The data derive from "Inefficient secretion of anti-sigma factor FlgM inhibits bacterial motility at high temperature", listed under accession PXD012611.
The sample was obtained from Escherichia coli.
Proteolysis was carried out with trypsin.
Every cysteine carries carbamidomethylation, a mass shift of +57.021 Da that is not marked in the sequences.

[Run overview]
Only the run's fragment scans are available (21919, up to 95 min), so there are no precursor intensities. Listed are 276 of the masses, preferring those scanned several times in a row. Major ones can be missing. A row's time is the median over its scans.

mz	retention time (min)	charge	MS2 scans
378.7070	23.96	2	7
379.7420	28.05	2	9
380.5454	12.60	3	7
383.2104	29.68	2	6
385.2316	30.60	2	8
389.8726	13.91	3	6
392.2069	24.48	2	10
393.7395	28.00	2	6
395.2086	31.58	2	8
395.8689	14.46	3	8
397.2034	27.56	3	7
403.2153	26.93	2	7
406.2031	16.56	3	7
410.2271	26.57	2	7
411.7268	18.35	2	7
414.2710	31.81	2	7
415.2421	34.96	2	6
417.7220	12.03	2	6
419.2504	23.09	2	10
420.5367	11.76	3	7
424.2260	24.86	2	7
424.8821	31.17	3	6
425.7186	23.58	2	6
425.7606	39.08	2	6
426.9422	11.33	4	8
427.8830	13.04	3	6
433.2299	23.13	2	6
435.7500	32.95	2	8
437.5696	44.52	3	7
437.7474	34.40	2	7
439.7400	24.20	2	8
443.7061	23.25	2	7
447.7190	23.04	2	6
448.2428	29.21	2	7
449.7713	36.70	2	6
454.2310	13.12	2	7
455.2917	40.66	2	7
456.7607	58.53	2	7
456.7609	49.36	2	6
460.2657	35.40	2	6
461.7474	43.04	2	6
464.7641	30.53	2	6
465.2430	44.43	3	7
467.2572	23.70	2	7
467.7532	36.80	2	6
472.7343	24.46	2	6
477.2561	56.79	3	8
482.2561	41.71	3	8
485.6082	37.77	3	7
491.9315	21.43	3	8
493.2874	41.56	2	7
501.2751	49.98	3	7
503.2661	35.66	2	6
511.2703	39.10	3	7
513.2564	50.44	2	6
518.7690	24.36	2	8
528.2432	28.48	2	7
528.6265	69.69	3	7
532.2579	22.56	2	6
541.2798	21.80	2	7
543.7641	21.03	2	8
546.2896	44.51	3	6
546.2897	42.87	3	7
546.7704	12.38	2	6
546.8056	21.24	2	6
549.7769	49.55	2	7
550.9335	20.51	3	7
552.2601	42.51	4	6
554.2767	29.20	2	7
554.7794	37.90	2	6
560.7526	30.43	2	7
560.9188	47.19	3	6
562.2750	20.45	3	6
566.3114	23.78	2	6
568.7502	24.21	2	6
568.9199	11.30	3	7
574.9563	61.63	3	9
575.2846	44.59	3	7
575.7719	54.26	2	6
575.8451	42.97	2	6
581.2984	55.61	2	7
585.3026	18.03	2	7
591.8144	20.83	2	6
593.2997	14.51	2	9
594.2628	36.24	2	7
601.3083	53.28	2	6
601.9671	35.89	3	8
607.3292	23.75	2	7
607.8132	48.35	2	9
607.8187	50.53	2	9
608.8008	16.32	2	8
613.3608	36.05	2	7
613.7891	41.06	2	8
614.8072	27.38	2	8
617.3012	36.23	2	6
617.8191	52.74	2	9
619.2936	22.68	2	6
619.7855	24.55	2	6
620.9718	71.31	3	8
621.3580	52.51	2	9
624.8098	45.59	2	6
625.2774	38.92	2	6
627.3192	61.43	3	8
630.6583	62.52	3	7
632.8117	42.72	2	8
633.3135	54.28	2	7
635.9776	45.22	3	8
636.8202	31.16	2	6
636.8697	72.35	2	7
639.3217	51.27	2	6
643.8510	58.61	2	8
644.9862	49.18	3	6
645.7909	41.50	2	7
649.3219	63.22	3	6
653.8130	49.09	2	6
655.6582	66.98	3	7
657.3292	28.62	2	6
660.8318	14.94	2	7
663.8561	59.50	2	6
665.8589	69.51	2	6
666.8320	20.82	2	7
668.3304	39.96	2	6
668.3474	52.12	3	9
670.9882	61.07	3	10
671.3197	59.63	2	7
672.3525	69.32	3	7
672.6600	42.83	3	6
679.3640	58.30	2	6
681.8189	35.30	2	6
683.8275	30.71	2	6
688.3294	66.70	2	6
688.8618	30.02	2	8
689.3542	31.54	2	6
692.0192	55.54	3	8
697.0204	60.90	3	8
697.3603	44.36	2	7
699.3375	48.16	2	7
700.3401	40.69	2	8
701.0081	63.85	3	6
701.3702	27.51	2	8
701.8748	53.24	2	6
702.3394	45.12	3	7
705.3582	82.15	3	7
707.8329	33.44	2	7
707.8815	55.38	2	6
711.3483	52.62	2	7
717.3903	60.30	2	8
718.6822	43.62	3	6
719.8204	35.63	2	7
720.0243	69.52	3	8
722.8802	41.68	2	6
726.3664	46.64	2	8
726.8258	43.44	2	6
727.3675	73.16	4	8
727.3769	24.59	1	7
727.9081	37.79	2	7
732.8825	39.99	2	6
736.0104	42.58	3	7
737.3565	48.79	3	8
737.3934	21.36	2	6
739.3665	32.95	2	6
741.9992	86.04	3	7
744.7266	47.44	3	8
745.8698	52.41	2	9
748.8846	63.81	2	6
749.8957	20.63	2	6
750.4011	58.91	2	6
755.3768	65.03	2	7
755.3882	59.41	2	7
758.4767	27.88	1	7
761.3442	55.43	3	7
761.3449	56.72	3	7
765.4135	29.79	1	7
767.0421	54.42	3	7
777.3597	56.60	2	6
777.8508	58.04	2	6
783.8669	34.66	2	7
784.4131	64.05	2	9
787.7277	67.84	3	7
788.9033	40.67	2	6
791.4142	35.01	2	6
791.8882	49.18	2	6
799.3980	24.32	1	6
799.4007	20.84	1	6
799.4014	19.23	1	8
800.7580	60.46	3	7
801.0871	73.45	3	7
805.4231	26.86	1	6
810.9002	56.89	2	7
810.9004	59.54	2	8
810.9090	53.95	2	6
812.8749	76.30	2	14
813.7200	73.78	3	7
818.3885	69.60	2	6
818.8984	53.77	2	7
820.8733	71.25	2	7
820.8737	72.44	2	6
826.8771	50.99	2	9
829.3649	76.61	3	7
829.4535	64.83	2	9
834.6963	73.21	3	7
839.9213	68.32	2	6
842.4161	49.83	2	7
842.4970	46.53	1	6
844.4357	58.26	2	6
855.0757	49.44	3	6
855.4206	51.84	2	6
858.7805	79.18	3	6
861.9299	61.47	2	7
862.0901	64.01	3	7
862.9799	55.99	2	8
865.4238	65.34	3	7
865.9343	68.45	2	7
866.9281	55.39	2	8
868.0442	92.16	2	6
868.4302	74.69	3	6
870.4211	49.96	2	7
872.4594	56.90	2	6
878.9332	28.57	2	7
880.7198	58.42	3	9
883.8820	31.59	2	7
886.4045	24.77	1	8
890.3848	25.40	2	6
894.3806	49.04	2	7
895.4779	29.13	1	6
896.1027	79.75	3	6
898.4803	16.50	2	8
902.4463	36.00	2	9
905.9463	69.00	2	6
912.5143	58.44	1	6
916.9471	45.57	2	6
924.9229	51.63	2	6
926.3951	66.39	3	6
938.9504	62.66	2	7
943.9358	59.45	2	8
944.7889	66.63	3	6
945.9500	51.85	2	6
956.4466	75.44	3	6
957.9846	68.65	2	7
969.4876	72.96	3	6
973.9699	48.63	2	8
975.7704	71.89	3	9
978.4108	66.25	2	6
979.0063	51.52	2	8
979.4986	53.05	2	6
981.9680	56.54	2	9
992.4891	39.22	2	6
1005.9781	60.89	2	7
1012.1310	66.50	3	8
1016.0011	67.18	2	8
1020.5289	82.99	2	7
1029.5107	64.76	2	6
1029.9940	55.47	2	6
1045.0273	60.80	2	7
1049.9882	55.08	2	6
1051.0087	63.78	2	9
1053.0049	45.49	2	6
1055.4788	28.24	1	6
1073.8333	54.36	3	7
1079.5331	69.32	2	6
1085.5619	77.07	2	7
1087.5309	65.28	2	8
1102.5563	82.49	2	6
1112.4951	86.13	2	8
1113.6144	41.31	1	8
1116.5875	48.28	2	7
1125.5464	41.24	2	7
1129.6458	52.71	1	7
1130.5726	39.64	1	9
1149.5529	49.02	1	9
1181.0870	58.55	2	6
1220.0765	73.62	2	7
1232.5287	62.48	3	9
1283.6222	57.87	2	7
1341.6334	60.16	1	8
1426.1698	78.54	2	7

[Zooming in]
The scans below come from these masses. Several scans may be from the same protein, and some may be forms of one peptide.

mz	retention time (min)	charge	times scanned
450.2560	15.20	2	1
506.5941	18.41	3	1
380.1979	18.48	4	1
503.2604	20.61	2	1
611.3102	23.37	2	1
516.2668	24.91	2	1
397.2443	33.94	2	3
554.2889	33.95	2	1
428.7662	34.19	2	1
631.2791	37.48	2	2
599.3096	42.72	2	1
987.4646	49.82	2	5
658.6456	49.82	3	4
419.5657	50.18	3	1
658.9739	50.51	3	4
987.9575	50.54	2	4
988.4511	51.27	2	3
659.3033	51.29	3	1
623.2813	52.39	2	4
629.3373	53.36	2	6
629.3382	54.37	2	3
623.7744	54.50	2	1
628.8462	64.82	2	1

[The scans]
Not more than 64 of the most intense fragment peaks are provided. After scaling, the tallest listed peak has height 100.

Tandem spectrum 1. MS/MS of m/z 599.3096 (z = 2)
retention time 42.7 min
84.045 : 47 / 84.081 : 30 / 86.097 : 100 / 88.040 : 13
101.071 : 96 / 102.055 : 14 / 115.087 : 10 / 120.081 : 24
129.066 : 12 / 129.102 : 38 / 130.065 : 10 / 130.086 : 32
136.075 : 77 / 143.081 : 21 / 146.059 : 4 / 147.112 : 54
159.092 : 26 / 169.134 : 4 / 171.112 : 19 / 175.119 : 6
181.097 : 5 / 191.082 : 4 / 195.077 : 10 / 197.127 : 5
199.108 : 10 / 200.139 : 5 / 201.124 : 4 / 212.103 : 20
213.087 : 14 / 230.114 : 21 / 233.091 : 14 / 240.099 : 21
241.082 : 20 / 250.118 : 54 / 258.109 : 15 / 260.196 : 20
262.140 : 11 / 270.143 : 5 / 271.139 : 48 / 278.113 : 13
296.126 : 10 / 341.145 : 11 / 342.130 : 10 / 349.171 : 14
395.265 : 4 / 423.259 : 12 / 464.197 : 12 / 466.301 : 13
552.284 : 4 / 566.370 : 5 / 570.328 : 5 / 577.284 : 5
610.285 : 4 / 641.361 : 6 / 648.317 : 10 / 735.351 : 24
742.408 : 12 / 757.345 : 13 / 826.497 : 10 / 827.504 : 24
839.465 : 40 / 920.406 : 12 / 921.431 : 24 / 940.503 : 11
Leading candidate: QETPTAFYIK
How sure: 0.99
Protein: Galactarate dehydratase (L-threo-forming) (garD, P39829)
Interpreted peaks: y1 = 147.112; y2 = 260.196; y3 = 423.259; y4 = 570.328; y5 = 641.361; y6 = 742.408; y7 = 839.465; y8 = 940.503; b2 = 258.109; y1-H2O = 129.102; y1-NH3 = 130.086; b2-H2O = 240.099; b2-NH3 = 241.082; b3-H2O = 341.145; b3-NH3 = 342.130; b6-H2O = 610.285; b7-H2O = 757.345; b8-H2O = 920.406; a1 = 101.071; a2 = 230.114; internal TP-CO = 171.112; internal TP-H2O = 181.097; internal TP = 199.108; internal PTA = 270.143; imm. E-H2O = 84.045; imm. K-NH3 = 84.081; imm. L/I = 86.097; imm. E = 102.055; imm. F = 120.081; imm. Y = 136.075

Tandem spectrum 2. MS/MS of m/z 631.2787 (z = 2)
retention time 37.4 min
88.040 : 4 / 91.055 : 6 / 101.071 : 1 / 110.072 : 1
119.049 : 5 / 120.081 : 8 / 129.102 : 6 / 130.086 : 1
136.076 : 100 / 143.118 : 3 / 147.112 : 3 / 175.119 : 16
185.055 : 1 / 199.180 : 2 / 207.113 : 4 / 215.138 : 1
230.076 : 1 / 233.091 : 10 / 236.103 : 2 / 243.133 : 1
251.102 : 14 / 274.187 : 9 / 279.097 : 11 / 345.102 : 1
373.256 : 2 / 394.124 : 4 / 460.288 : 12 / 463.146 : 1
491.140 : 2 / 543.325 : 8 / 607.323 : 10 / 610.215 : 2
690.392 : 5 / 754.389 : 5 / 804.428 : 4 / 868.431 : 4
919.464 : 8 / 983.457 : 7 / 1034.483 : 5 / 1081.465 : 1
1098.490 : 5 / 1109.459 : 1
Leading candidate: YDDNFM[+15.9949]SVVR
How sure: 0.99
Protein: D-galactose/methyl-galactoside binding periplasmic protein MglB (mglB, P0AEE5)
Interpreted peaks: y1 = 175.119; y2 = 274.187; y3 = 373.256; y4 = 460.288; y5 = 607.323; y6 = 754.389; y7 = 868.431; y8 = 983.457; y9 = 1098.490; b2 = 279.097; b3 = 394.124; y5-CH4SO = 543.325; y6-CH4SO = 690.392; y8-CH4SO = 919.464; y9-CH4SO = 1034.483; y9-NH3 = 1081.465; b4-NH3 = 491.140; a2 = 251.102; internal DN = 230.076; internal DDN = 345.102; imm. D = 88.040; imm. F = 120.081; imm. Y = 136.076

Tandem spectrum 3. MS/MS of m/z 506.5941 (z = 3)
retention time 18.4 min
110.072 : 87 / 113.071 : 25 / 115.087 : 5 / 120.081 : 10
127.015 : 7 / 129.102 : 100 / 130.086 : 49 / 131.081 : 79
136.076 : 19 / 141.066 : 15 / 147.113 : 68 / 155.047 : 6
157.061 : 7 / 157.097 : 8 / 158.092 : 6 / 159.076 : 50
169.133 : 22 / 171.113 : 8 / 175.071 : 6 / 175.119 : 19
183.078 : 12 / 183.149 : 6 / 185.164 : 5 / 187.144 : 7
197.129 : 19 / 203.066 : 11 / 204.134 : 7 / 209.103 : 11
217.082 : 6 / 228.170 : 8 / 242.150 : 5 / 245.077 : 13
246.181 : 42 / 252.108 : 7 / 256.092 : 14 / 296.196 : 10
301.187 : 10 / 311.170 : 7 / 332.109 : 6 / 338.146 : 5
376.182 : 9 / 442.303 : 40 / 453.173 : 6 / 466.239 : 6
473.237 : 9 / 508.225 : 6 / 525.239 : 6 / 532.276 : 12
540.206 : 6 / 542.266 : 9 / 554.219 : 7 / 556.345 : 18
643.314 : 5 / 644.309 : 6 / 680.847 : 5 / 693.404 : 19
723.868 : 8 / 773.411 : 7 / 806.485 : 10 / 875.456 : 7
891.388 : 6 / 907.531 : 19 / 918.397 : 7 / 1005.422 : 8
Leading candidate: ASDEAHTIHNPVVK
How sure: 0.99
Protein: Sec-independent protein translocase protein TatB (tatB, P69426)
Interpreted peaks: y1 = 147.113; y2 = 246.181; y4 = 442.303; y5 = 556.345; y6 = 693.404; y7 = 806.485; y8 = 907.531; y13++ = 723.868; b2 = 159.076; y1-H2O = 129.102; y1-NH3 = 130.086; y2-H2O = 228.170; b2-H2O = 141.066; b3-H2O = 256.092; a2 = 131.081; internal PV-CO = 169.133; internal SD-CO = 175.071; internal PV = 197.129; internal SD = 203.066; internal AH = 209.103; internal DE-CO = 217.082; internal DE = 245.077; internal HN = 252.108; internal PVV = 296.196; internal NPV = 311.170; internal SDE = 332.109; internal EAH = 338.146; internal DEAH = 453.173; internal TIHN = 466.239; imm. H = 110.072

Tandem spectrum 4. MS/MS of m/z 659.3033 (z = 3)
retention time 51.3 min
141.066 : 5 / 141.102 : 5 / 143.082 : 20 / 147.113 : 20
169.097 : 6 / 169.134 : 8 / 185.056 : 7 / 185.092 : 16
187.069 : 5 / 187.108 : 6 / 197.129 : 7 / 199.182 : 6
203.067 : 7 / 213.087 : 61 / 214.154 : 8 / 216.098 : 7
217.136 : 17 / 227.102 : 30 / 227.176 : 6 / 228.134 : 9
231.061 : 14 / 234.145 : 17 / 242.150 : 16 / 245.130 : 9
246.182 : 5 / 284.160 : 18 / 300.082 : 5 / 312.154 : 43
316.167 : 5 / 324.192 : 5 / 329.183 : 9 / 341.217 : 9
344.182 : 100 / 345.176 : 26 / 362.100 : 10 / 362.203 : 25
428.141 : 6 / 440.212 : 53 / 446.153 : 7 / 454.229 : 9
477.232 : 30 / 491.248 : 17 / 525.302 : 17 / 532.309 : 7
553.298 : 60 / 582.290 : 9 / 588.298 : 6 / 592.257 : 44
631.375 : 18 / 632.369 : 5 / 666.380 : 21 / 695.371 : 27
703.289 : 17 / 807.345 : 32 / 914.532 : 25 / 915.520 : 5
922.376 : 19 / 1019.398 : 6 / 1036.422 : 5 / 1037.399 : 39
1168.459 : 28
Leading candidate: AAPDVQLLMN[+0.9840]DSQN[+0.9840]DQSK
How sure: 0.98
Protein: D-galactose/methyl-galactoside binding periplasmic protein MglB (mglB, P0AEE5)
Interpreted peaks: y1 = 147.113; y2 = 234.145; y3 = 362.203; y4 = 477.232; y5 = 592.257; y7 = 807.345; y8 = 922.376; y9 = 1037.399; b2 = 143.082; b5 = 454.229; b6 = 582.290; b7 = 695.371; y3-NH3 = 345.176; y6-NH3 = 703.289; y9-H2O = 1019.398; internal PDV = 312.154; internal VQL = 341.217; internal MN[+0.9840]D = 362.100; internal PDVQ = 440.212; internal N[+0.9840]DSQ = 446.153; internal PDVQL = 553.298; internal PDVQLL = 666.380

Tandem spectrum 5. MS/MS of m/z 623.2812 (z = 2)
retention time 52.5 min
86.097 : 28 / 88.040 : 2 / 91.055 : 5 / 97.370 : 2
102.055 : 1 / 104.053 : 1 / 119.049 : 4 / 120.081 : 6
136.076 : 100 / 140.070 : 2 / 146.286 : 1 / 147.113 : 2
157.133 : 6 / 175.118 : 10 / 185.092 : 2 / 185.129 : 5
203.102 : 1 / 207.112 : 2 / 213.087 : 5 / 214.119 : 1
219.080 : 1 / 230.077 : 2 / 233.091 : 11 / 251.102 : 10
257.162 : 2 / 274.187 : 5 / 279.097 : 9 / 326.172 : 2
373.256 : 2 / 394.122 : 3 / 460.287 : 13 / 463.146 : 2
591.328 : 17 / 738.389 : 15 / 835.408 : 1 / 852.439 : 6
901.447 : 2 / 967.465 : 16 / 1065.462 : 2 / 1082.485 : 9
Compared with scan 2, the neutral mass is about 15.99 Da lighter. The peaks in common include that scan's b2, b3, y1, y2, y3 and y4. Shifted by that mass: that scan's y5 to 591.328, y6 to 738.389, y7 to 852.439, y8 to 967.465, y9 to 1082.485.
Leading candidate: YDDNFMSVVR
How sure: 0.99
Protein: D-galactose/methyl-galactoside binding periplasmic protein MglB (mglB, P0AEE5)
Interpreted peaks: y1 = 175.118; y2 = 274.187; y3 = 373.256; y4 = 460.287; y5 = 591.328; y6 = 738.389; y7 = 852.439; y8 = 967.465; y9 = 1082.485; b2 = 279.097; b3 = 394.122; y2-NH3 = 257.162; y7-NH3 = 835.408; y9-NH3 = 1065.462; a2 = 251.102; internal MS = 219.080; internal DN = 230.077; imm. D = 88.040; imm. M = 104.053; imm. F = 120.081; imm. Y = 136.076

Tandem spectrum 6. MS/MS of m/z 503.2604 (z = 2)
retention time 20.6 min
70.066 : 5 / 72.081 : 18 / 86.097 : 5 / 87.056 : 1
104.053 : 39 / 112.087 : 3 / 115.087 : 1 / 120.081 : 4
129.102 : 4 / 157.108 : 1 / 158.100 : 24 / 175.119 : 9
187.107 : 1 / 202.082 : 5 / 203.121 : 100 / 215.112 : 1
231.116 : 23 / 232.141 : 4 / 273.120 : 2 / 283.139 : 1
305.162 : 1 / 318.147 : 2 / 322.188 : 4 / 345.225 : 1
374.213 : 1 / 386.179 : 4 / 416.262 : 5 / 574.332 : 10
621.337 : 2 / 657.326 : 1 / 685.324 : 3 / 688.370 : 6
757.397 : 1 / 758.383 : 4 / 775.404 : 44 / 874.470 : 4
Leading candidate: MVSNASALGR
How sure: 0.99
Protein: Succinate dehydrogenase hydrophobic membrane anchor subunit (sdhD, Q8X9A9)
Interpreted peaks: y1 = 175.119; y2 = 232.141; y3 = 345.225; y4 = 416.262; y6 = 574.332; y7 = 688.370; y8 = 775.404; y9 = 874.470; b2 = 231.116; b3 = 318.147; y1-H2O = 157.108; y2-NH3 = 215.112; y8-H2O = 757.397; y8-NH3 = 758.383; a2 = 203.121; internal VS = 187.107; internal SN = 202.082; internal SNA = 273.120; imm. V = 72.081; imm. L/I = 86.097; imm. N = 87.056; imm. M = 104.053; imm. R-NH3 = 112.087

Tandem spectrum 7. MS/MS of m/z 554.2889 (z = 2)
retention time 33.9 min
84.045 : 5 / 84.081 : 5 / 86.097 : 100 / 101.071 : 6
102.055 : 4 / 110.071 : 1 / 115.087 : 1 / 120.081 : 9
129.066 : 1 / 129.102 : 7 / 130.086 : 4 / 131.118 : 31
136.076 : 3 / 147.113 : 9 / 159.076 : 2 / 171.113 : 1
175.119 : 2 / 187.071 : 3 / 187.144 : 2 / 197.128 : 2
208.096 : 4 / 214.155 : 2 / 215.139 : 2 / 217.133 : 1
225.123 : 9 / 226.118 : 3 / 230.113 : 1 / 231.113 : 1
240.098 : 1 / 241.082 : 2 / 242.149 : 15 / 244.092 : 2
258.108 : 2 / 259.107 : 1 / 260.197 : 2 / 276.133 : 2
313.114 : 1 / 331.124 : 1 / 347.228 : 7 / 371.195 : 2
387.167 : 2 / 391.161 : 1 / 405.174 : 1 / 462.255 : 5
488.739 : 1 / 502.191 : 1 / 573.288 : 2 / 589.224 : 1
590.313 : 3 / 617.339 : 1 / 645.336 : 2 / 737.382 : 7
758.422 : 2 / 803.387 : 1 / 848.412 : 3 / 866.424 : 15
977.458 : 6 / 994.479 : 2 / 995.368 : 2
Leading candidate: LQEFQDSLK
How sure: 0.99
Protein: Sec-independent protein translocase protein TatB (tatB, P69426)
Interpreted peaks: y1 = 147.113; y2 = 260.197; y3 = 347.228; y4 = 462.255; y5 = 590.313; y6 = 737.382; y7 = 866.424; y8 = 994.479; b2 = 242.149; b3 = 371.195; y1-H2O = 129.102; y1-NH3 = 130.086; y5-NH3 = 573.288; y7-H2O = 848.412; y8-NH3 = 977.458; y8-H2O++ = 488.739; b2-NH3 = 225.123; a2 = 214.155; internal QE-CO = 230.113; internal QE-H2O = 240.098; internal QD = 244.092; internal QE = 258.108; internal FQ = 276.133; internal QDS-H2O = 313.114; internal QDS = 331.124; internal QEF-H2O = 387.167; internal FQD = 391.161; internal QEF = 405.174; imm. E-H2O = 84.045; imm. K-NH3 = 84.081; imm. L/I = 86.097; imm. Q = 101.071; imm. E = 102.055; imm. F = 120.081

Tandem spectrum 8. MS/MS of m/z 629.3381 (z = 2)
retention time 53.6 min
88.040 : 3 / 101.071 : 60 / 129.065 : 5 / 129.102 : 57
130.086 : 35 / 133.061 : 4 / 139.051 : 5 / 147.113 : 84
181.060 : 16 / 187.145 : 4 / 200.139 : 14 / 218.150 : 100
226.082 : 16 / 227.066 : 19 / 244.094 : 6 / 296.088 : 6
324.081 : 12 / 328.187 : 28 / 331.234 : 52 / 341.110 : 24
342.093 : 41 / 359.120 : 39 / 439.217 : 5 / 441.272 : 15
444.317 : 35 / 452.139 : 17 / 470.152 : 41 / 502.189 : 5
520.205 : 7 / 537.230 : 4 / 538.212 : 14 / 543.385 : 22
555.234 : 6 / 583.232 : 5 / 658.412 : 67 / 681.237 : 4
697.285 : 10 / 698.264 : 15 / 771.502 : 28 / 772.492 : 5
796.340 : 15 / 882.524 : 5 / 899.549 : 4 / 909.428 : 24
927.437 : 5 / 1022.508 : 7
Leading candidate: QN[+0.9840]DQIDVLLAK
How sure: 0.99
Protein: D-galactose/methyl-galactoside binding periplasmic protein MglB (mglB, P0AEE5)
Interpreted peaks: y1 = 147.113; y2 = 218.150; y3 = 331.234; y4 = 444.317; y5 = 543.385; y6 = 658.412; y7 = 771.502; y8 = 899.549; b2 = 244.094; b3 = 359.120; b8 = 927.437; y1-H2O = 129.102; y1-NH3 = 130.086; y2-H2O = 200.139; y8-NH3 = 882.524; y8-H2O++ = 441.272; b2-H2O = 226.082; b2-NH3 = 227.066; b3-H2O = 341.110; b3-NH3 = 342.093; b4-NH3 = 470.152; b5-NH3 = 583.232; b6-H2O = 697.285; b6-NH3 = 698.264; b7-H2O = 796.340; b8-H2O = 909.428; b9-H2O = 1022.508; a1 = 101.071; internal IDV = 328.187; imm. D = 88.040

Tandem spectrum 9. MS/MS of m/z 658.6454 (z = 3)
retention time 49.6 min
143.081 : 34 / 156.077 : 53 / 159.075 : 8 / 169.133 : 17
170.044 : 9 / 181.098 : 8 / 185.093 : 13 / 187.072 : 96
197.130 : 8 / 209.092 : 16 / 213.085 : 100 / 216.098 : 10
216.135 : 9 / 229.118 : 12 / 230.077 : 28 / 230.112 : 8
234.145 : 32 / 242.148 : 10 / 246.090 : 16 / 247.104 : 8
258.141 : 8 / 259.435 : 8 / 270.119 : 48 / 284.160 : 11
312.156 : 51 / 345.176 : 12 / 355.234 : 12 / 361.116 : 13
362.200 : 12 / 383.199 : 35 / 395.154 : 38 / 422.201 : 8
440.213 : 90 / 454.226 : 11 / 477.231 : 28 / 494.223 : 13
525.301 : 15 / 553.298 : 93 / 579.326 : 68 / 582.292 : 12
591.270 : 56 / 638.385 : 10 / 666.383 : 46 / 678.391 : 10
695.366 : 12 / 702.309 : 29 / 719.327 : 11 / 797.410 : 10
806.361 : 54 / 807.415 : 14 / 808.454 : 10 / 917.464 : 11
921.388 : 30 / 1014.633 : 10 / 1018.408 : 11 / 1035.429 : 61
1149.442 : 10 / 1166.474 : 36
Compared with scan 4, the neutral mass is about 1.97 Da lighter. The peaks in common include scan 4's b2, b5, b6, b7, y2, y3 and y4. Moved by the same mass: that scan's y9 to 1035.429.
Leading candidate: AAPDVQLLMNDSQNDQSK
How sure: 0.99
Protein: D-galactose/methyl-galactoside binding periplasmic protein MglB (mglB, P0AEE5)
Interpreted peaks: y2 = 234.145; y3 = 362.200; y4 = 477.231; y5 = 591.270; y6 = 719.327; y7 = 806.361; y8 = 921.388; y9 = 1035.429; y10 = 1166.474; b2 = 143.081; b5 = 454.226; b6 = 582.292; b7 = 695.366; b8 = 808.454; y2-H2O = 216.135; y3-NH3 = 345.176; y4-H2O++ = 230.112; y6-NH3 = 702.309; y9-NH3 = 1018.408; y10-NH3 = 1149.442; internal PDV = 312.156; internal QLL = 355.234; internal MND = 361.116; internal PDVQ = 440.213; internal PDVQL = 553.298; internal PDVQLL = 666.383

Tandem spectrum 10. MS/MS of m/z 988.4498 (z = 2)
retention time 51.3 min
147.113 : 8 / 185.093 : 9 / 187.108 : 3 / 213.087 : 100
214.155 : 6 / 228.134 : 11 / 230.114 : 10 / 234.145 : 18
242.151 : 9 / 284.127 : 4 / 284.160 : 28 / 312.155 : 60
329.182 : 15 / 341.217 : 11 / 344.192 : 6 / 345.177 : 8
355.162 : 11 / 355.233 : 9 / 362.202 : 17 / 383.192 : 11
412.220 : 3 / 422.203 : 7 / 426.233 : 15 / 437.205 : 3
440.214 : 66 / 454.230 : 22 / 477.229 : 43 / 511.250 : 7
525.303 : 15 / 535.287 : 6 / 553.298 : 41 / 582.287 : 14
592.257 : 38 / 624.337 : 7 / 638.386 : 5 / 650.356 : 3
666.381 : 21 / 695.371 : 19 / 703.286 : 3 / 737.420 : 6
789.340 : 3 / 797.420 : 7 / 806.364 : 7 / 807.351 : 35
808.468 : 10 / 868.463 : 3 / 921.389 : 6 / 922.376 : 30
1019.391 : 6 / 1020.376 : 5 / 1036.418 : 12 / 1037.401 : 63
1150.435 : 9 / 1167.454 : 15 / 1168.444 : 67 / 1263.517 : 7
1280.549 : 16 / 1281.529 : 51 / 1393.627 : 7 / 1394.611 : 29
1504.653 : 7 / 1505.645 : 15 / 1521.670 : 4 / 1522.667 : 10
Same neutral mass as scan 4, at another charge and at about the same time. Recurring here: scan 4's y1, y2, y3, y4, y5, y7, y8 and y9.
Leading candidate: AAPDVQLLMN[+0.9840]DSQN[+0.9840]DQSK
How sure: 0.99
Protein: D-galactose/methyl-galactoside binding periplasmic protein MglB (mglB, P0AEE5)
Interpreted peaks: y1 = 147.113; y2 = 234.145; y3 = 362.202; y4 = 477.229; y5 = 592.257; y7 = 807.351; y8 = 922.376; y9 = 1037.401; y10 = 1168.444; y11 = 1281.529; y12 = 1394.611; y13 = 1522.667; b4 = 355.162; b5 = 454.230; b6 = 582.287; b7 = 695.371; y3-H2O = 344.192; y3-NH3 = 345.177; y6-NH3 = 703.286; y7-H2O = 789.340; y9-H2O = 1019.391; y9-NH3 = 1020.376; y10-H2O = 1150.435; y11-H2O = 1263.517; y13-H2O = 1504.653; y13-NH3 = 1505.645; a5 = 426.233; internal PD-CO = 185.093; internal PD = 213.087; internal QL-CO = 214.155; internal VQ = 228.134; internal QL = 242.151; internal PDV = 312.155; internal VQL = 341.217; internal QLL = 355.233; internal APDV = 383.192; internal PDVQ = 440.214; internal PDVQL = 553.298; internal PDVQLL = 666.381

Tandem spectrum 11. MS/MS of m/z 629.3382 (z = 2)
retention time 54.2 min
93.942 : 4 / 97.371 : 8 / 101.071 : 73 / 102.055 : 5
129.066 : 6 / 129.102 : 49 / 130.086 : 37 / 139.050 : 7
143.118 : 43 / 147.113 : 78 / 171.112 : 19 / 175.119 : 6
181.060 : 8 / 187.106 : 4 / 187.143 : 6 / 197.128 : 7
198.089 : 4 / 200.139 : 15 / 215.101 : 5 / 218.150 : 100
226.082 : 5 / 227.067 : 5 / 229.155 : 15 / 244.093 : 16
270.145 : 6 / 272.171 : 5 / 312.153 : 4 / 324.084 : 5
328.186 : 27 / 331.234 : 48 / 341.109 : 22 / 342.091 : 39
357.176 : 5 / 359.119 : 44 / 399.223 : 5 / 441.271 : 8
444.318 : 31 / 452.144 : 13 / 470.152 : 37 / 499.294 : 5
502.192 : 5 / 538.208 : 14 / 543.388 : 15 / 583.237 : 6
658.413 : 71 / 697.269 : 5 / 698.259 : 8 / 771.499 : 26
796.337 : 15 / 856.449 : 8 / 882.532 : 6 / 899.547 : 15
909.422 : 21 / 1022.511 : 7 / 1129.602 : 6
The same precursor as scan 8. Shared peaks include scan 8's y1, y2, y3, y4, y5, y6, y7 and y8.
Leading candidate: QN[+0.9840]DQIDVLLAK
How sure: 0.99
Protein: D-galactose/methyl-galactoside binding periplasmic protein MglB (mglB, P0AEE5)
Interpreted peaks: y1 = 147.113; y2 = 218.150; y3 = 331.234; y4 = 444.318; y5 = 543.388; y6 = 658.413; y7 = 771.499; y8 = 899.547; y10 = 1129.602; b2 = 244.093; b3 = 359.119; y1-H2O = 129.102; y1-NH3 = 130.086; y2-H2O = 200.139; y8-NH3 = 882.532; y8-H2O++ = 441.271; b2-H2O = 226.082; b2-NH3 = 227.067; b3-H2O = 341.109; b3-NH3 = 342.091; b4-NH3 = 470.152; b5-NH3 = 583.237; b6-NH3 = 698.259; b8-H2O = 909.422; b9-H2O = 1022.511; a1 = 101.071; internal DV-CO = 187.106; internal DV = 215.101; internal IDV = 328.186; internal DQI = 357.176

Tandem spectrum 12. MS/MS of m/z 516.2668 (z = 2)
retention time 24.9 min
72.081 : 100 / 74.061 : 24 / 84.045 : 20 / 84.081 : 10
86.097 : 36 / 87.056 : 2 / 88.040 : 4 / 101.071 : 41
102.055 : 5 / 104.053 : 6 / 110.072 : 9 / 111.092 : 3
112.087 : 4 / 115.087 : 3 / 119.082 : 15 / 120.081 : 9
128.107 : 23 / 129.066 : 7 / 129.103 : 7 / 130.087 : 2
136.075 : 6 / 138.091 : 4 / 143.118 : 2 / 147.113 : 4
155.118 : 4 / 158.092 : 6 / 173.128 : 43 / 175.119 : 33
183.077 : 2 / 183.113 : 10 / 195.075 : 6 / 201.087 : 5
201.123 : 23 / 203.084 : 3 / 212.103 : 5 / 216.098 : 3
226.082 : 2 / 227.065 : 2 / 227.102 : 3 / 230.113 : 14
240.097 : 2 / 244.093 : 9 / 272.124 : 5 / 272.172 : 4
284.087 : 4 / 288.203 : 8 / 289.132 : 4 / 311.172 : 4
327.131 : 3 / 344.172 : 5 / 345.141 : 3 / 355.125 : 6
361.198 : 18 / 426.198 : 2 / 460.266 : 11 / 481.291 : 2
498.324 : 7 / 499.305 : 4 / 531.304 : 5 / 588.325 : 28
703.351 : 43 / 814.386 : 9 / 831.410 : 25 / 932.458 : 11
Leading candidate: VTQN[+0.9840]GAVWR
How sure: 0.99
Protein: Endolytic peptidoglycan transglycosylase RlpA (rlpA, Q8XBQ1)
Interpreted peaks: y1 = 175.119; y2 = 361.198; y3 = 460.266; y4 = 531.304; y5 = 588.325; y6 = 703.351; y7 = 831.410; y8 = 932.458; b2 = 201.123; y1-NH3 = 158.092; y2-NH3 = 344.172; y7-NH3 = 814.386; b2-H2O = 183.113; b3-H2O = 311.172; b4-H2O = 426.198; a2 = 173.128; internal GA = 129.066; internal TQ-H2O = 212.103; internal QN[+0.9840]-CO = 216.098; internal TQ = 230.113; internal QN[+0.9840] = 244.093; internal TQN[+0.9840]-H2O = 327.131; internal TQN[+0.9840] = 345.141; imm. V = 72.081; imm. T = 74.061; imm. Q-NH3 = 84.045; imm. Q = 101.071; imm. R-NH3 = 112.087

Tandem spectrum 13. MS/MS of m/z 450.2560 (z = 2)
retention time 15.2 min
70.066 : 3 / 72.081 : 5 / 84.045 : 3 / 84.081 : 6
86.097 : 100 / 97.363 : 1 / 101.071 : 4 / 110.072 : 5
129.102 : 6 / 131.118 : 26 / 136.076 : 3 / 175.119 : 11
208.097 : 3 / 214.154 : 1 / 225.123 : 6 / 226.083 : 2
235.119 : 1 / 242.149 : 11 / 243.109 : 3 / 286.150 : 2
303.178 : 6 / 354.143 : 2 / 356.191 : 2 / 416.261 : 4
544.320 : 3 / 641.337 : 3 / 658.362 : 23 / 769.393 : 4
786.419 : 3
Leading candidate: LQNQLQR
How sure: 0.99
Protein: Anaerobic glycerol-3-phosphate dehydrogenase subunit B (glpB, P13033)
Interpreted peaks: y1 = 175.119; y2 = 303.178; y3 = 416.261; y4 = 544.320; y5 = 658.362; y6 = 786.419; b2 = 242.149; b3 = 356.191; y2-NH3 = 286.150; y5-NH3 = 641.337; y6-NH3 = 769.393; b2-NH3 = 225.123; a2 = 214.154; internal QN = 243.109; imm. Q-NH3 = 84.045; imm. L/I = 86.097; imm. Q = 101.071

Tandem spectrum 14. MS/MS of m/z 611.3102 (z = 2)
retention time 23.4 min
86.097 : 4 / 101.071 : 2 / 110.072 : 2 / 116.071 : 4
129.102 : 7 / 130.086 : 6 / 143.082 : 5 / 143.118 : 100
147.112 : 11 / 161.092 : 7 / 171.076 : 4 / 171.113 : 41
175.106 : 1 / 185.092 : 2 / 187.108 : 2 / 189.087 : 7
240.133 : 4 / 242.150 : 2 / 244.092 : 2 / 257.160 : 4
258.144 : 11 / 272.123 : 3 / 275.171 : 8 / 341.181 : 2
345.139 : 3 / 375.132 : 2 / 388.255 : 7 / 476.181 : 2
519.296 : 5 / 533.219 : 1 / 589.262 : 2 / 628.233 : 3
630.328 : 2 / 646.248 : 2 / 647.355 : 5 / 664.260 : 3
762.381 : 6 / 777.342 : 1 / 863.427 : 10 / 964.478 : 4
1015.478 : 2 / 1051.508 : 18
Leading candidate: AVSTTDQMLQK
How sure: 0.99
Protein: Flagellar basal-body rod protein FlgG (flgG, P0ABX7)
Interpreted peaks: y1 = 147.112; y2 = 275.171; y3 = 388.255; y4 = 519.296; y5 = 647.355; y6 = 762.381; y7 = 863.427; y8 = 964.478; y9 = 1051.508; b2 = 171.113; b3 = 258.144; y1-H2O = 129.102; y1-NH3 = 130.086; y2-H2O = 257.160; y5-NH3 = 630.328; b3-H2O = 240.133; b4-H2O = 341.181; a2 = 143.118; internal ST-CO = 161.092; internal ST-H2O = 171.076; internal VS = 187.108; internal ST = 189.087; internal LQ = 242.150; internal DQ = 244.092; internal TDQ = 345.139; internal DQM = 375.132; internal TDQM = 476.181; imm. L/I = 86.097; imm. Q = 101.071

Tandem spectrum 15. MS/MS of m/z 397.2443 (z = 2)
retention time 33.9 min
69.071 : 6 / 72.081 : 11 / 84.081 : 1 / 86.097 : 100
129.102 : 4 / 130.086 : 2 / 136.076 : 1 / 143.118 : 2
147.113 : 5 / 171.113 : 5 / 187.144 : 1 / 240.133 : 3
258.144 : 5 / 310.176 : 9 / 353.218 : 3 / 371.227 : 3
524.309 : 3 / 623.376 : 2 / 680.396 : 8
Leading candidate: IGVTIYK
How sure: 0.99
Protein: D-galactose/methyl-galactoside binding periplasmic protein MglB (mglB, P0AEE5)
Interpreted peaks: y1 = 147.113; y2 = 310.176; y4 = 524.309; y5 = 623.376; y6 = 680.396; b2 = 171.113; b4 = 371.227; y1-H2O = 129.102; y1-NH3 = 130.086; b4-H2O = 353.218; a2 = 143.118; internal GVT-H2O = 240.133; internal GVT = 258.144; imm. V = 72.081; imm. K-NH3 = 84.081; imm. L/I = 86.097; imm. Y = 136.076

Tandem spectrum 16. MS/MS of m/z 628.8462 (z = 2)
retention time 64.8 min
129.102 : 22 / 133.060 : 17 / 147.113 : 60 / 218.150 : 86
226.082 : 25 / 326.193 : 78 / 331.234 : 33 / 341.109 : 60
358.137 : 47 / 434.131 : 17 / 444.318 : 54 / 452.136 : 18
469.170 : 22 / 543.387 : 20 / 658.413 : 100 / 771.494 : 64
Relative to scan 8, this peptide measures about 0.98 Da lighter. The peaks in common include that scan's y1, y2, y3, y4, y5, y6 and y7. Moved by the same mass: scan 8's b3 to 358.137.
Leading candidate: QNDQIDVLLAK
How sure: 0.99
Protein: D-galactose/methyl-galactoside binding periplasmic protein MglB (mglB, P0AEE5)
Interpreted peaks: y1 = 147.113; y2 = 218.150; y3 = 331.234; y4 = 444.318; y5 = 543.387; y6 = 658.413; y7 = 771.494; b3 = 358.137; y1-H2O = 129.102; b2-NH3 = 226.082; b3-NH3 = 341.109; b4-NH3 = 469.170

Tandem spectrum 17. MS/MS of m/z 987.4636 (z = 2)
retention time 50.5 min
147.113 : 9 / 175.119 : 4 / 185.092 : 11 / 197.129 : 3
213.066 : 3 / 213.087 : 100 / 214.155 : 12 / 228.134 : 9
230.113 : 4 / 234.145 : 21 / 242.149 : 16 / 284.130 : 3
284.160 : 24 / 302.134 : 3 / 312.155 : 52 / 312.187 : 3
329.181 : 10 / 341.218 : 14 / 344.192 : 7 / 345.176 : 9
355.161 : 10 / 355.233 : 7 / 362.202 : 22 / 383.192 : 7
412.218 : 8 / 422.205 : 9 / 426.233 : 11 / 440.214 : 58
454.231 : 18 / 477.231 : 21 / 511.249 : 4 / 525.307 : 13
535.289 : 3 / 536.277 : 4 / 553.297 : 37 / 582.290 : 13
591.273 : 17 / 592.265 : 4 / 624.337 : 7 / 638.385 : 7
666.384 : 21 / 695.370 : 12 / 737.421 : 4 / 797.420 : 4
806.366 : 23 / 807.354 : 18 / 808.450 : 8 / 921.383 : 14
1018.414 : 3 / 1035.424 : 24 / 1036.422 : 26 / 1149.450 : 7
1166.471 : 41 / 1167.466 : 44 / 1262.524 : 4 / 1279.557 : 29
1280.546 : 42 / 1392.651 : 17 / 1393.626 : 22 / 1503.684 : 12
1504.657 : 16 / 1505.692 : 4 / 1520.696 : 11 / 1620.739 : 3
The same neutral mass as scan 9, at another charge. Shared peaks include that scan's y2, y3, y4, y5, y7, y8, y9 and y10.
Leading candidate: AAPDVQLLMNDSQNDQSK
How sure: 0.99
Protein: D-galactose/methyl-galactoside binding periplasmic protein MglB (mglB, P0AEE5)
Interpreted peaks: y1 = 147.113; y2 = 234.145; y3 = 362.202; y4 = 477.231; y5 = 591.273; y7 = 806.366; y8 = 921.383; y9 = 1035.424; y10 = 1166.471; y11 = 1279.557; y12 = 1392.651; y13 = 1520.696; b4 = 355.161; b5 = 454.231; b6 = 582.290; b7 = 695.370; b8 = 808.450; y3-H2O = 344.192; y3-NH3 = 345.176; y9-NH3 = 1018.414; y10-NH3 = 1149.450; y11-NH3 = 1262.524; y13-NH3 = 1503.684; a5 = 426.233; internal PDV = 312.155; internal VQL = 341.218; internal QLL = 355.233; internal APDV = 383.192; internal PDVQ = 440.214; internal PDVQL = 553.297; internal PDVQLL = 666.384; y9 13C = 1036.422; y10 13C = 1167.466

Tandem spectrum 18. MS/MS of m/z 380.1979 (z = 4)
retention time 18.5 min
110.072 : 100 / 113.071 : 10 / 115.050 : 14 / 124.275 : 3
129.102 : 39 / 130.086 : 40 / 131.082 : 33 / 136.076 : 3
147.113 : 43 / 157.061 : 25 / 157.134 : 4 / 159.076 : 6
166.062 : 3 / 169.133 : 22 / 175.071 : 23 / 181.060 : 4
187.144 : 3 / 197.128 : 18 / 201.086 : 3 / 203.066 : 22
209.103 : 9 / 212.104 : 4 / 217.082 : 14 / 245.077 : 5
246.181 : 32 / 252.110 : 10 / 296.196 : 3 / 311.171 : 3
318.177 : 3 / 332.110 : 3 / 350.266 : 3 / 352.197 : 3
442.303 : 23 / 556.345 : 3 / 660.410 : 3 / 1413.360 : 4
Same neutral mass as scan 3, at another charge and at about the same time. Recurring here: that scan's b2, y1, y2, y4 and y5.
Leading candidate: ASDEAHTIHNPVVK
How sure: 0.90
Protein: Sec-independent protein translocase protein TatB (tatB, P69426)
Interpreted peaks: y1 = 147.113; y2 = 246.181; y4 = 442.303; y5 = 556.345; b2 = 159.076; y1-H2O = 129.102; y1-NH3 = 130.086; a2 = 131.082; internal PV-CO = 169.133; internal SD-CO = 175.071; internal PV = 197.128; internal EA = 201.086; internal SD = 203.066; internal AH = 209.103; internal NP = 212.104; internal DE-CO = 217.082; internal DE = 245.077; internal HN = 252.110; internal PVV = 296.196; internal NPV = 311.171; internal SDE = 332.110; internal HTI = 352.197; imm. H = 110.072

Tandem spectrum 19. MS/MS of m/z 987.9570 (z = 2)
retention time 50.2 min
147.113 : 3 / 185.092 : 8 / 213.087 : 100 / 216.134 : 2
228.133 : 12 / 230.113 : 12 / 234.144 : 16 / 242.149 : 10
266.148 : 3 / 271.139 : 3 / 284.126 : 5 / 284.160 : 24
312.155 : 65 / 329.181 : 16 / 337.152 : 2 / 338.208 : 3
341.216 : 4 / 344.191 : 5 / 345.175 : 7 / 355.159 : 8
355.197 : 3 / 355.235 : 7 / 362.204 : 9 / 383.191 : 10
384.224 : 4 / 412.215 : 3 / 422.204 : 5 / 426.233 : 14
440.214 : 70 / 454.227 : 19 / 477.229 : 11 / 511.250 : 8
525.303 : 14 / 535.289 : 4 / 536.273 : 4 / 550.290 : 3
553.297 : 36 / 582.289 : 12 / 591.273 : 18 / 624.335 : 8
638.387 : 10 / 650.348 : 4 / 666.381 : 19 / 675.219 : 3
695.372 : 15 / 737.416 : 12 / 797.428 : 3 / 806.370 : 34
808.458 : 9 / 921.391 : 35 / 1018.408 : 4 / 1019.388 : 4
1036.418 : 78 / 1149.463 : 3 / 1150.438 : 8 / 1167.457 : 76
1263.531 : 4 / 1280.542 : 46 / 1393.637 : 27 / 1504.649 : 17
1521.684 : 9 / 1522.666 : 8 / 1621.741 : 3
Against scan 10, this peptide measures about 0.99 Da lighter. Shared peaks include scan 10's b4, b5, b6, b7, y1, y2, y3 and y4. Shifted by that mass: scan 10's y5 to 591.273, y7 to 806.370, y8 to 921.391, y9 to 1036.418, y10 to 1167.457.
Leading candidate: AAPDVQLLMN[+0.9840]DSQNDQSK
How sure: 0.99
Protein: D-galactose/methyl-galactoside binding periplasmic protein MglB (mglB, P0AEE5)
Interpreted peaks: y1 = 147.113; y2 = 234.144; y3 = 362.204; y4 = 477.229; y5 = 591.273; y7 = 806.370; y8 = 921.391; y9 = 1036.418; y10 = 1167.457; y11 = 1280.542; y12 = 1393.637; y13 = 1521.684; b4 = 355.159; b5 = 454.227; b6 = 582.289; b7 = 695.372; b8 = 808.458; y2-H2O = 216.134; y3-H2O = 344.191; y3-NH3 = 345.175; y9-H2O = 1018.408; y9-NH3 = 1019.388; y10-NH3 = 1150.438; y13-NH3 = 1504.649; b4-H2O = 337.152; a5 = 426.233; internal PD-CO = 185.092; internal PD = 213.087; internal VQ = 228.133; internal QL = 242.149; internal APD = 284.126; internal PDV = 312.155; internal VQL = 341.216; internal QLL = 355.235; internal APDV = 383.191; internal PDVQ = 440.214; internal PDVQL = 553.297; internal PDVQLL = 666.381

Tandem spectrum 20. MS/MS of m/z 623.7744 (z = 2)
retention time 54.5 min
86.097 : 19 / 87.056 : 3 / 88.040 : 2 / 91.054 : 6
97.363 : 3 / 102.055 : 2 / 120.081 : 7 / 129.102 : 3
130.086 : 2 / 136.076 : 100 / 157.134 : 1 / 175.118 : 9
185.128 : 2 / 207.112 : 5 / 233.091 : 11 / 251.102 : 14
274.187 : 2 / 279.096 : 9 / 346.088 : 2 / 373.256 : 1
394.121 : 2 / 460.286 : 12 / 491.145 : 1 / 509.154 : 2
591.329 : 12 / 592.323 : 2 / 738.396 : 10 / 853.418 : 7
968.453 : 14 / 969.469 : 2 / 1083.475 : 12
Compared with scan 5, this peptide measures about 0.99 Da heavier. Shared peaks include scan 5's b2, b3, y1, y2, y3, y4, y5 and y6. Shifted by that mass: that scan's y7 to 853.418, y8 to 968.453, y9 to 1083.475.
Leading candidate: YDDN[+0.9840]FMSVVR
How sure: 0.99
Protein: D-galactose/methyl-galactoside binding periplasmic protein MglB (mglB, P0AEE5)
Interpreted peaks: y1 = 175.118; y2 = 274.187; y3 = 373.256; y4 = 460.286; y5 = 591.329; y6 = 738.396; y7 = 853.418; y8 = 968.453; y9 = 1083.475; b2 = 279.096; b3 = 394.121; b4 = 509.154; b4-H2O = 491.145; a2 = 251.102; internal DDN[+0.9840] = 346.088; imm. D = 88.040; imm. F = 120.081; imm. Y = 136.076

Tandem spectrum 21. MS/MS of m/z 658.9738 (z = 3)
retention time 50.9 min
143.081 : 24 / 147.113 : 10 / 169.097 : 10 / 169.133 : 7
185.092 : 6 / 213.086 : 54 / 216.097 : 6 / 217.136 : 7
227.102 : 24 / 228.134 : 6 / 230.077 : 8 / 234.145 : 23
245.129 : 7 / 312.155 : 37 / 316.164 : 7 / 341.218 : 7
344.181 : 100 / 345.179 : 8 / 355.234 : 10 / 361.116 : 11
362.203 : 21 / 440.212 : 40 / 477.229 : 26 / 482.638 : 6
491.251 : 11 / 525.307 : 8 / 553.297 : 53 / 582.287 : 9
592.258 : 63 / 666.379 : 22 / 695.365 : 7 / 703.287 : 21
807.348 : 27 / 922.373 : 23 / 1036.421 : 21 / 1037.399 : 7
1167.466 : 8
The same neutral mass as scan 19, at another charge. A modification may sit on another residue here, which would move the fragments between the two sites. Shared peaks include scan 19's b6, b7, y1, y2, y3, y4, y9 and y10.
Leading candidate: AAPDVQLLMNDSQN[+0.9840]DQSK
How sure: 0.99
Protein: D-galactose/methyl-galactoside binding periplasmic protein MglB (mglB, P0AEE5)
Interpreted peaks: y1 = 147.113; y2 = 234.145; y3 = 362.203; y4 = 477.229; y5 = 592.258; y7 = 807.348; y8 = 922.373; y9 = 1036.421; y10 = 1167.466; b2 = 143.081; b6 = 582.287; b7 = 695.365; y3-NH3 = 345.179; y6-NH3 = 703.287; internal PDV = 312.155; internal VQL = 341.218; internal QLL = 355.234; internal MND = 361.116; internal PDVQ = 440.212; internal PDVQL = 553.297; internal PDVQLL = 666.379

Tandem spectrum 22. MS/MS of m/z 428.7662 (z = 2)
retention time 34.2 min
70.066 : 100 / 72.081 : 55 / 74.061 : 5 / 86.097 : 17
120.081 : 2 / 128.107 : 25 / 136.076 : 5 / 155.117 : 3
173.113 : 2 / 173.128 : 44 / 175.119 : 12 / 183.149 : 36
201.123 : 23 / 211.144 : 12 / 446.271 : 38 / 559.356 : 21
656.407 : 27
Leading candidate: VTPLGTLR
How sure: 0.99
Protein: Anaerobic glycerol-3-phosphate dehydrogenase subunit B (glpB, P13033)
Interpreted peaks: y1 = 175.119; y4 = 446.271; y5 = 559.356; y6 = 656.407; b2 = 201.123; a2 = 173.128; internal PL-CO = 183.149; internal PL = 211.144; imm. P = 70.066; imm. V = 72.081; imm. T = 74.061; imm. L/I = 86.097

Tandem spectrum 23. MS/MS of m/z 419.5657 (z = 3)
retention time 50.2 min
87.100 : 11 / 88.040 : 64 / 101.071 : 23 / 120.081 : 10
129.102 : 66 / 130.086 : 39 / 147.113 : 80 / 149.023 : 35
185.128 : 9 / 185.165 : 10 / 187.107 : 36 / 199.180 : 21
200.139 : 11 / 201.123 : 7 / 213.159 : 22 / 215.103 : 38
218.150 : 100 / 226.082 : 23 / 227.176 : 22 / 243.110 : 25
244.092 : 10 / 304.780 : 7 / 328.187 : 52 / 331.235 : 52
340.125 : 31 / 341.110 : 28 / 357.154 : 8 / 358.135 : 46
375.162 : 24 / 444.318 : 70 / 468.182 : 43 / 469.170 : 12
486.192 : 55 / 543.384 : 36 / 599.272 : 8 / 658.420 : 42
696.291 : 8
The same neutral mass as scan 16, at another charge, but 15 min earlier. Shared peaks include scan 16's b3, y1, y2, y3, y4, y5 and y6.
Leading candidate: QNDQIDVLLAK
How sure: 0.99
Protein: D-galactose/methyl-galactoside binding periplasmic protein MglB (mglB, P0AEE5)
Interpreted peaks: y1 = 147.113; y2 = 218.150; y3 = 331.235; y4 = 444.318; y5 = 543.384; y6 = 658.420; b2 = 243.110; b3 = 358.135; b4 = 486.192; b5 = 599.272; y1-H2O = 129.102; y1-NH3 = 130.086; y2-H2O = 200.139; y2-NH3 = 201.123; b2-NH3 = 226.082; b3-H2O = 340.125; b3-NH3 = 341.110; b4-H2O = 468.182; b4-NH3 = 469.170; b6-H2O = 696.291; a1 = 101.071; internal LA = 185.128; internal VL-CO = 185.165; internal DV-CO = 187.107; internal LL-CO = 199.180; internal VL = 213.159; internal DV = 215.103; internal LL = 227.176; internal DQ = 244.092; internal IDV = 328.187; imm. D = 88.040

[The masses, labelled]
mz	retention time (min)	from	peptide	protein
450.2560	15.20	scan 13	LQNQLQR	glpB
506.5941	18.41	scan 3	ASDEAHTIHNPVVK	tatB
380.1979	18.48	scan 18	ASDEAHTIHNPVVK	tatB
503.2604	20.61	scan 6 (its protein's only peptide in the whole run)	MVSNASALGR	sdhD (rests on one peptide)
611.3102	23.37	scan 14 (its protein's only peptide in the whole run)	AVSTTDQMLQK	flgG (rests on one peptide)
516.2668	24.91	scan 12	VTQN[+0.9840]GAVWR	rlpA
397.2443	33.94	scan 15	IGVTIYK	mglB
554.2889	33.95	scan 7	LQEFQDSLK	tatB
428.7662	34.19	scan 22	VTPLGTLR	glpB
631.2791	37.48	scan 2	YDDNFM[+15.9949]SVVR	mglB
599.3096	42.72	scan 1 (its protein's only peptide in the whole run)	QETPTAFYIK	garD (rests on one peptide)
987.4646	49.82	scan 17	AAPDVQLLMNDSQNDQSK	mglB
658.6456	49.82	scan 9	AAPDVQLLMNDSQNDQSK	mglB
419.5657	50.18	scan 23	QNDQIDVLLAK	mglB
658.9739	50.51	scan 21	AAPDVQLLMNDSQN[+0.9840]DQSK	mglB
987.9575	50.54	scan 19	AAPDVQLLMN[+0.9840]DSQNDQSK	mglB
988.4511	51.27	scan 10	AAPDVQLLMN[+0.9840]DSQN[+0.9840]DQSK	mglB
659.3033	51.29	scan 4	AAPDVQLLMN[+0.9840]DSQN[+0.9840]DQSK	mglB
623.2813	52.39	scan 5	YDDNFMSVVR	mglB
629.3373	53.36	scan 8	QN[+0.9840]DQIDVLLAK	mglB
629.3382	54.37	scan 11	QN[+0.9840]DQIDVLLAK	mglB
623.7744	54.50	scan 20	YDDN[+0.9840]FMSVVR	mglB
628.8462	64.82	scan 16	QNDQIDVLLAK	mglB

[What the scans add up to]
- Scans 2, 4, 5, 8, 9, 10, 11, 15, 16, 17, 19, 20, 21 and 23: 4 peptides of D-galactose/methyl-galactoside binding periplasmic protein MglB (mglB, P0AEE5). These scans cover residues 28-44 and 53-81 of its 332 residues.
- Scans 3, 7 and 18: 2 peptides of Sec-independent protein translocase protein TatB (tatB, P69426). These scans cover residues 56-64 and 104-117 of its 171 residues.
- Scans 13 and 22: 2 peptides of Anaerobic glycerol-3-phosphate dehydrogenase subunit B (glpB, P13033). These scans cover residues 113-120 and 258-264 of its 419 residues.